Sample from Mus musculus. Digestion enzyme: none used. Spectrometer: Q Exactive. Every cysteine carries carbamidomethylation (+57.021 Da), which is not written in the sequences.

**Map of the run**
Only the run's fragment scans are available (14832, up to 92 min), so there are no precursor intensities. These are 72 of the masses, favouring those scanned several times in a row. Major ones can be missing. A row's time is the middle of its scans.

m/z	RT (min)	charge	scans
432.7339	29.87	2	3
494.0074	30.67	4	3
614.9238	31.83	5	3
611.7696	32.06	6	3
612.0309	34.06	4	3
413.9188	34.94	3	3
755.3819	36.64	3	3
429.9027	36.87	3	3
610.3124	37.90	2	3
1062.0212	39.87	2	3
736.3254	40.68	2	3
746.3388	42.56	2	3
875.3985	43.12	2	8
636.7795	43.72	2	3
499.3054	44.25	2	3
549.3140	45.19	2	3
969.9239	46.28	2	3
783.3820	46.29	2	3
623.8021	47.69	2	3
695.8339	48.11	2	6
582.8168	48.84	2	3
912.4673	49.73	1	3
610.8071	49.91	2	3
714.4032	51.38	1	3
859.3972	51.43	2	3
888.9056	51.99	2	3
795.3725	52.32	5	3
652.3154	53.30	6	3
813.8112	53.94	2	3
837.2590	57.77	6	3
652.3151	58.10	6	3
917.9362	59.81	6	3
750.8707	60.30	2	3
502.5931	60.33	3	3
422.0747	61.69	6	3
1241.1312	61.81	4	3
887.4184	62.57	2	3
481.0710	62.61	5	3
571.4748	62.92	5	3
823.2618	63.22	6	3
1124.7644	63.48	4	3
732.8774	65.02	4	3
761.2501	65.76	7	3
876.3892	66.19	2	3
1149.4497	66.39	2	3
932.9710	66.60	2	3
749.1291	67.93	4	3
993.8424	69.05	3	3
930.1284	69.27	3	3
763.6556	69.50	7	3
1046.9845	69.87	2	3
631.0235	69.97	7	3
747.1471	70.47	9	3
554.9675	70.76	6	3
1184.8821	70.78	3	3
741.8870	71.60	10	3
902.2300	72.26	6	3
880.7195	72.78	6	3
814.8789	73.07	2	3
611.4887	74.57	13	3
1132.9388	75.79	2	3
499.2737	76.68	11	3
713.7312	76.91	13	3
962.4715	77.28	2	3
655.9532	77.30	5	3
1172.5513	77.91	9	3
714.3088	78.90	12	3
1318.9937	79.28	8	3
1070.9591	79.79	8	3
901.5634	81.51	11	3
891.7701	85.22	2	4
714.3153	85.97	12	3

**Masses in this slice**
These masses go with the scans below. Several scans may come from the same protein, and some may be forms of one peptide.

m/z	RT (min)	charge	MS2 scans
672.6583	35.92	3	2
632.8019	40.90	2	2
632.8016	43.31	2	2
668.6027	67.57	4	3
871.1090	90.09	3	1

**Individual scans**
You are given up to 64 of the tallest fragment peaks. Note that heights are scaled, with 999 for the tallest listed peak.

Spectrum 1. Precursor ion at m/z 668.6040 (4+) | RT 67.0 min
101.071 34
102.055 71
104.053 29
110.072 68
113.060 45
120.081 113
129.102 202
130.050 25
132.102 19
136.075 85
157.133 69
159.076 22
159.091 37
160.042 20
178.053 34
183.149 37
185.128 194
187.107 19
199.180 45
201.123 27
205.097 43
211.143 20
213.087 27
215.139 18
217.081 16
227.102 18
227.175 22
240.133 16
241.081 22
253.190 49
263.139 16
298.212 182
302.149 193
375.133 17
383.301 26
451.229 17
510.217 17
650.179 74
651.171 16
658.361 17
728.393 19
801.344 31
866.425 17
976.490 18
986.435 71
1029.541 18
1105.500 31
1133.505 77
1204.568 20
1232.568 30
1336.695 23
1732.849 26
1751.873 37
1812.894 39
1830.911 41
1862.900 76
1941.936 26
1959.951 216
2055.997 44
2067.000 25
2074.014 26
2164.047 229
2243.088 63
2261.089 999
Best hit: LALLPPDAEGPHGQFVQDKKVEPW (90%)
From: Carbonyl reductase [NADPH] 1 (Cbr1, P48758)
Peak labels:
101.071 34 imm. Q
102.055 71 imm. E
104.053 29 ?
110.072 68 imm. H
113.060 45 ?
120.081 113 imm. F
129.102 202 ?
130.050 25 ?
132.102 19 ?
136.075 85 ?
157.133 69 a(2)
159.076 22 ?
159.091 37 imm. W
160.042 20 ?
178.053 34 ?
183.149 37 int. LP-CO
185.128 194 b(2)
187.107 19 ?
199.180 45 int. LL-CO
201.123 27 ?
205.097 43 y(1)
211.143 20 int. LP
213.087 27 int. PD
215.139 18 ?
217.081 16 ?
227.102 18 int. EP
227.175 22 int. LL
240.133 16 ?
241.081 22 ?
253.190 49 ?
263.139 16 ?
298.212 182 b(3)
302.149 193 y(2)
375.133 17 ?
383.301 26 ?
451.229 17 ?
510.217 17 int. PPDAE
650.179 74 ?
651.171 16 ?
658.361 17 y(5)
728.393 19 ?
801.344 31 ?
866.425 17 ?
976.490 18 y(17)(2+)
986.435 71 ?
1029.541 18 y(8)
1105.500 31 ?
1133.505 77 ?
1204.568 20 ?
1232.568 30 ?
1336.695 23 ?
1732.849 26 ?
1751.873 37 y(15)
1812.894 39 ?
1830.911 41 ?
1862.900 76 y(16)-H2O
1941.936 26 ?
1959.951 216 ?
2055.997 44 ?
2067.000 25 y(18)
2074.014 26 ?
2164.047 229 y(19)
2243.088 63 y(20)-H2O
2261.089 999 y(20)

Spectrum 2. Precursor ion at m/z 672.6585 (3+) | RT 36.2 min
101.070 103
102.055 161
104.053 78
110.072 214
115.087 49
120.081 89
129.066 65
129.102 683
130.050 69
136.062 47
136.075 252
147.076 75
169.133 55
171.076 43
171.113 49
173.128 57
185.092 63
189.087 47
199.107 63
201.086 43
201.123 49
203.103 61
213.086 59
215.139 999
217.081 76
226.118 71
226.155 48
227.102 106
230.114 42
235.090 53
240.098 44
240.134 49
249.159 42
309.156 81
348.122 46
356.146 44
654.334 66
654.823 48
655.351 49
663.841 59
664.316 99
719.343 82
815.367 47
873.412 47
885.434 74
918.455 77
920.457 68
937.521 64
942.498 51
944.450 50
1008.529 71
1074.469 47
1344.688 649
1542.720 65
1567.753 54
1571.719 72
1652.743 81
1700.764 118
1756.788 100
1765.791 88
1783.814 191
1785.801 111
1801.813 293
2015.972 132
Best hit: TDMAGPKATKSPEEGAETPV (90%)
From: Carbonyl reductase [NADPH] 1 (Cbr1, P48758)
Peak labels:
101.070 103 ?
102.055 161 imm. E
104.053 78 imm. M
110.072 214 ?
115.087 49 ?
120.081 89 ?
129.066 65 ?
129.102 683 ?
130.050 69 ?
136.062 47 ?
136.075 252 ?
147.076 75 ?
169.133 55 ?
171.076 43 ?
171.113 49 ?
173.128 57 ?
185.092 63 ?
189.087 47 a(2)
199.107 63 ?
201.086 43 ?
201.123 49 ?
203.103 61 ?
213.086 59 ?
215.139 999 y(2)
217.081 76 b(2)
226.118 71 int. AGP
226.155 48 ?
227.102 106 ?
230.114 42 ?
235.090 53 ?
240.098 44 ?
240.134 49 ?
249.159 42 ?
309.156 81 ?
348.122 46 b(3)
356.146 44 int. PEE
654.334 66 ?
654.823 48 ?
655.351 49 ?
663.841 59 ?
664.316 99 ?
719.343 82 ?
815.367 47 ?
873.412 47 b(9)
885.434 74 ?
918.455 77 ?
920.457 68 ?
937.521 64 ?
942.498 51 ?
944.450 50 ?
1008.529 71 ?
1074.469 47 ?
1344.688 649 ?
1542.720 65 ?
1567.753 54 ?
1571.719 72 ?
1652.743 81 ?
1700.764 118 b(17)
1756.788 100 ?
1765.791 88 ?
1783.814 191 b(18)-H2O
1785.801 111 ?
1801.813 293 b(18)
2015.972 132 ?

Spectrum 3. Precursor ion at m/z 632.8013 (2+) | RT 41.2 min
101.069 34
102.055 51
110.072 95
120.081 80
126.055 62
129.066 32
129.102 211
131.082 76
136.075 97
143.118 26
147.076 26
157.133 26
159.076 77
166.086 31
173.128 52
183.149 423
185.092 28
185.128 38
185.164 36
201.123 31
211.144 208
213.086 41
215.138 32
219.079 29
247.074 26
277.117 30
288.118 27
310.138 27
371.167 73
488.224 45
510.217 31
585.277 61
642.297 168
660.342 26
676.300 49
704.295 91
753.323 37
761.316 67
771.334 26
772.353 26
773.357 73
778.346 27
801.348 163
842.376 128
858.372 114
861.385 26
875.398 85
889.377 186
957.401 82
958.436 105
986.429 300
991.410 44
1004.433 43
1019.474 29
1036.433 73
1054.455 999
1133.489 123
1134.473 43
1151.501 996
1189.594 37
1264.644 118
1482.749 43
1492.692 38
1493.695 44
Best hit: LPPDAEGPHGQF (99%)
From: Carbonyl reductase [NADPH] 1 (Cbr1, P48758)
Peak labels:
101.069 34 imm. Q
102.055 51 imm. E
110.072 95 imm. H
120.081 80 imm. F
126.055 62 ?
129.066 32 ?
129.102 211 ?
131.082 76 ?
136.075 97 ?
143.118 26 ?
147.076 26 ?
157.133 26 ?
159.076 77 ?
166.086 31 y(1)
173.128 52 ?
183.149 423 a(2)
185.092 28 int. PD-CO
185.128 38 ?
185.164 36 ?
201.123 31 ?
211.144 208 b(2)
213.086 41 int. PD
215.138 32 ?
219.079 29 ?
247.074 26 ?
277.117 30 y(2)-NH3
288.118 27 ?
310.138 27 int. PPD
371.167 73 ?
488.224 45 y(4)
510.217 31 int. PPDAE
585.277 61 y(5)
642.297 168 y(6)
660.342 26 ?
676.300 49 ?
704.295 91 ?
753.323 37 y(7)-H2O
761.316 67 ?
771.334 26 y(7)
772.353 26 ?
773.357 73 ?
778.346 27 ?
801.348 163 ?
842.376 128 y(8)
858.372 114 ?
861.385 26 ?
875.398 85 ?
889.377 186 ?
957.401 82 y(9)
958.436 105 ?
986.429 300 ?
991.410 44 ?
1004.433 43 ?
1019.474 29 ?
1036.433 73 y(10)-H2O
1054.455 999 y(10)
1133.489 123 y(11)-H2O
1134.473 43 y(11)-NH3
1151.501 996 y(11)
1189.594 37 ?
1264.644 118 ?
1482.749 43 ?
1492.692 38 ?
1493.695 44 ?

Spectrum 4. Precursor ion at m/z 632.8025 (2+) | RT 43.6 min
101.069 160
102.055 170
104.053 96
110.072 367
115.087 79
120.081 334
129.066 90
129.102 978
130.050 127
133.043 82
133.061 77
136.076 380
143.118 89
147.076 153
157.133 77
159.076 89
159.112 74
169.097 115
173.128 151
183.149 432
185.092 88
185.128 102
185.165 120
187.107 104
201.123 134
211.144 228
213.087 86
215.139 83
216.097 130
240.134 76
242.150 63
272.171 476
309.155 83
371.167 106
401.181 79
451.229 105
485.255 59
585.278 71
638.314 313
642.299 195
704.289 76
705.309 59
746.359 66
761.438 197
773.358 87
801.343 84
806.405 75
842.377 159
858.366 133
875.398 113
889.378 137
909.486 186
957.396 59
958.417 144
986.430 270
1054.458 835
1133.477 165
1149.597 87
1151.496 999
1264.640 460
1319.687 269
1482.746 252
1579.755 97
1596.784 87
Same precursor as scan 3, but 2 min later. Recurring here: scan 3's b(2), y(5), y(6), y(8), y(9) and y(10).
Best hit: LPPDAEGPHGQF (99%)
From: Carbonyl reductase [NADPH] 1 (Cbr1, P48758)
Peak labels:
101.069 160 ?
102.055 170 imm. E
104.053 96 ?
110.072 367 imm. H
115.087 79 ?
120.081 334 imm. F
129.066 90 ?
129.102 978 ?
130.050 127 ?
133.043 82 ?
133.061 77 ?
136.076 380 ?
143.118 89 ?
147.076 153 ?
157.133 77 ?
159.076 89 ?
159.112 74 ?
169.097 115 ?
173.128 151 ?
183.149 432 a(2)
185.092 88 ?
185.128 102 ?
185.165 120 ?
187.107 104 ?
201.123 134 ?
211.144 228 b(2)
213.087 86 ?
215.139 83 ?
216.097 130 ?
240.134 76 ?
242.150 63 ?
272.171 476 ?
309.155 83 ?
371.167 106 ?
401.181 79 ?
451.229 105 ?
485.255 59 ?
585.278 71 y(5)
638.314 313 ?
642.299 195 y(6)
704.289 76 ?
705.309 59 ?
746.359 66 ?
761.438 197 ?
773.358 87 ?
801.343 84 ?
806.405 75 ?
842.377 159 y(8)
858.366 133 ?
875.398 113 ?
889.378 137 ?
909.486 186 ?
957.396 59 y(9)
958.417 144 ?
986.430 270 ?
1054.458 835 y(10)
1133.477 165 ?
1149.597 87 ?
1151.496 999 ?
1264.640 460 ?
1319.687 269 ?
1482.746 252 ?
1579.755 97 ?
1596.784 87 ?

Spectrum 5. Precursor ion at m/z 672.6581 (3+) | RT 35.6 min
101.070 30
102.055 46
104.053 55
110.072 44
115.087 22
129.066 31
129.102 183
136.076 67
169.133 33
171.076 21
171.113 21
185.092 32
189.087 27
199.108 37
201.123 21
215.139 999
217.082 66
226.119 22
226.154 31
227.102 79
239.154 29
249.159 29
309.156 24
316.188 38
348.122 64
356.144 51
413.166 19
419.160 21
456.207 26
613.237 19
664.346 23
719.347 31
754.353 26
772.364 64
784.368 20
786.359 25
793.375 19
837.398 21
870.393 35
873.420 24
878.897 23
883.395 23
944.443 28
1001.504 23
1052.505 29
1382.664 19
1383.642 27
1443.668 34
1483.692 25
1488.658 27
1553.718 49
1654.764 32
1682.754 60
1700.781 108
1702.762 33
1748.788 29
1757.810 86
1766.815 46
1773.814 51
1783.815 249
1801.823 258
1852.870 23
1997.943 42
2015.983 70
Same precursor as scan 2. The peaks in common include scan 2's b(2), b(3), b(9), b(17), b(18) and y(2).
Best hit: TDMAGPKATKSPEEGAETPV (99%)
From: Carbonyl reductase [NADPH] 1 (Cbr1, P48758)
Peak labels:
101.070 30 int. AG-CO
102.055 46 imm. E
104.053 55 imm. M
110.072 44 ?
115.087 22 ?
129.066 31 int. AG
129.102 183 ?
136.076 67 ?
169.133 33 ?
171.076 21 ?
171.113 21 int. TP-CO
185.092 32 int. SP
189.087 27 a(2)
199.108 37 int. TP
201.123 21 ?
215.139 999 y(2)
217.082 66 b(2)
226.119 22 int. AGP
226.154 31 int. PK
227.102 79 int. PE
239.154 29 ?
249.159 29 ?
309.156 24 ?
316.188 38 y(3)
348.122 64 b(3)
356.144 51 int. PEE
413.166 19 int. PEEG
419.160 21 b(4)
456.207 26 ?
613.237 19 ?
664.346 23 ?
719.347 31 ?
754.353 26 b(8)-H2O
772.364 64 b(8)
784.368 20 ?
786.359 25 ?
793.375 19 ?
837.398 21 ?
870.393 35 ?
873.420 24 b(9)
878.897 23 ?
883.395 23 ?
944.443 28 ?
1001.504 23 b(10)
1052.505 29 ?
1382.664 19 ?
1383.642 27 ?
1443.668 34 b(14)
1483.692 25 ?
1488.658 27 ?
1553.718 49 b(16)-H2O
1654.764 32 ?
1682.754 60 b(17)-H2O
1700.781 108 b(17)
1702.762 33 ?
1748.788 29 ?
1757.810 86 ?
1766.815 46 ?
1773.814 51 ?
1783.815 249 b(18)-H2O
1801.823 258 b(18)
1852.870 23 ?
1997.943 42 ?
2015.983 70 ?

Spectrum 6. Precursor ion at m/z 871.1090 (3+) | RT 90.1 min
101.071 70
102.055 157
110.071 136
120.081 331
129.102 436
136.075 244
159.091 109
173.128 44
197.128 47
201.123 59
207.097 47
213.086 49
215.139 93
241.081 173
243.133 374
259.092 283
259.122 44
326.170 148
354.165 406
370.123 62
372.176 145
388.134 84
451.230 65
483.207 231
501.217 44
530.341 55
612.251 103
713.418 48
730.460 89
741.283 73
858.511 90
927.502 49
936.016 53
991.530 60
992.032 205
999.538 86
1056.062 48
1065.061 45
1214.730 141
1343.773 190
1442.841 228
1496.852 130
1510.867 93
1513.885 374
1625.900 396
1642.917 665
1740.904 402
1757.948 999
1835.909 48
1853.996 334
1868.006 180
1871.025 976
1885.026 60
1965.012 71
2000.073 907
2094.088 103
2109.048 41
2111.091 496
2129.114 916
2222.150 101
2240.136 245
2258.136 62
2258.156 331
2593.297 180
Best hit: (-17.03)-QELEEELDEAVERSLQSILRKN (99%)
From: Neuroendocrine convertase 2 (Pcsk2, P21661)
Peak labels:
101.071 70 imm. Q
102.055 157 imm. E
110.071 136 ?
120.081 331 ?
129.102 436 ?
136.075 244 ?
159.091 109 ?
173.128 44 int. SL-CO
197.128 47 ?
201.123 59 int. SL
207.097 47 ?
213.086 49 a(2)
215.139 93 int. EL-CO
241.081 173 b(2)
243.133 374 int. EL
259.092 283 int. EE
259.122 44 ?
326.170 148 a(3)
354.165 406 b(3)
370.123 62 int. EEE-H2O
372.176 145 int. ELE
388.134 84 int. EEE
451.230 65 ?
483.207 231 b(4)
501.217 44 int. ELEE
530.341 55 y(4)
612.251 103 b(5)
713.418 48 ?
730.460 89 y(6)
741.283 73 ?
858.511 90 y(7)
927.502 49 y(16)-NH3(2+)
936.016 53 y(16)(2+)
991.530 60 y(17)-H2O(2+)
992.032 205 y(17)-NH3(2+)
999.538 86 ?
1056.062 48 y(18)-H2O(2+)
1065.061 45 y(18)(2+)
1214.730 141 y(10)
1343.773 190 y(11)
1442.841 228 y(12)
1496.852 130 y(13)-NH3
1510.867 93 ?
1513.885 374 y(13)
1625.900 396 y(14)-NH3
1642.917 665 y(14)
1740.904 402 ?
1757.948 999 y(15)
1835.909 48 ?
1853.996 334 y(16)-NH3
1868.006 180 ?
1871.025 976 y(16)
1885.026 60 ?
1965.012 71 ?
2000.073 907 y(17)
2094.088 103 ?
2109.048 41 ?
2111.091 496 y(18)-H2O
2129.114 916 y(18)
2222.150 101 ?
2240.136 245 y(19)-H2O
2258.136 62 ?
2258.156 331 y(19)
2593.297 180 ?

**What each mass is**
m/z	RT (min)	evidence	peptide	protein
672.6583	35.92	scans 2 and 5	TDMAGPKATKSPEEGAETPV	Cbr1
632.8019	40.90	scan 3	LPPDAEGPHGQF	Cbr1
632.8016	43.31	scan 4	LPPDAEGPHGQF	Cbr1
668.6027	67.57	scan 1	LALLPPDAEGPHGQFVQDKKVEPW	Cbr1
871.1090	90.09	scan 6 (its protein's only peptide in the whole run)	(-17.03)-QELEEELDEAVERSLQSILRKN	Pcsk2 (rests on one peptide)

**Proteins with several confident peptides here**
- Scans 1, 2, 3, 4 and 5: 3 peptides of Carbonyl reductase [NADPH] 1 (Cbr1, P48758). These scans cover residues 233-252 and 254-277 of its 277 residues.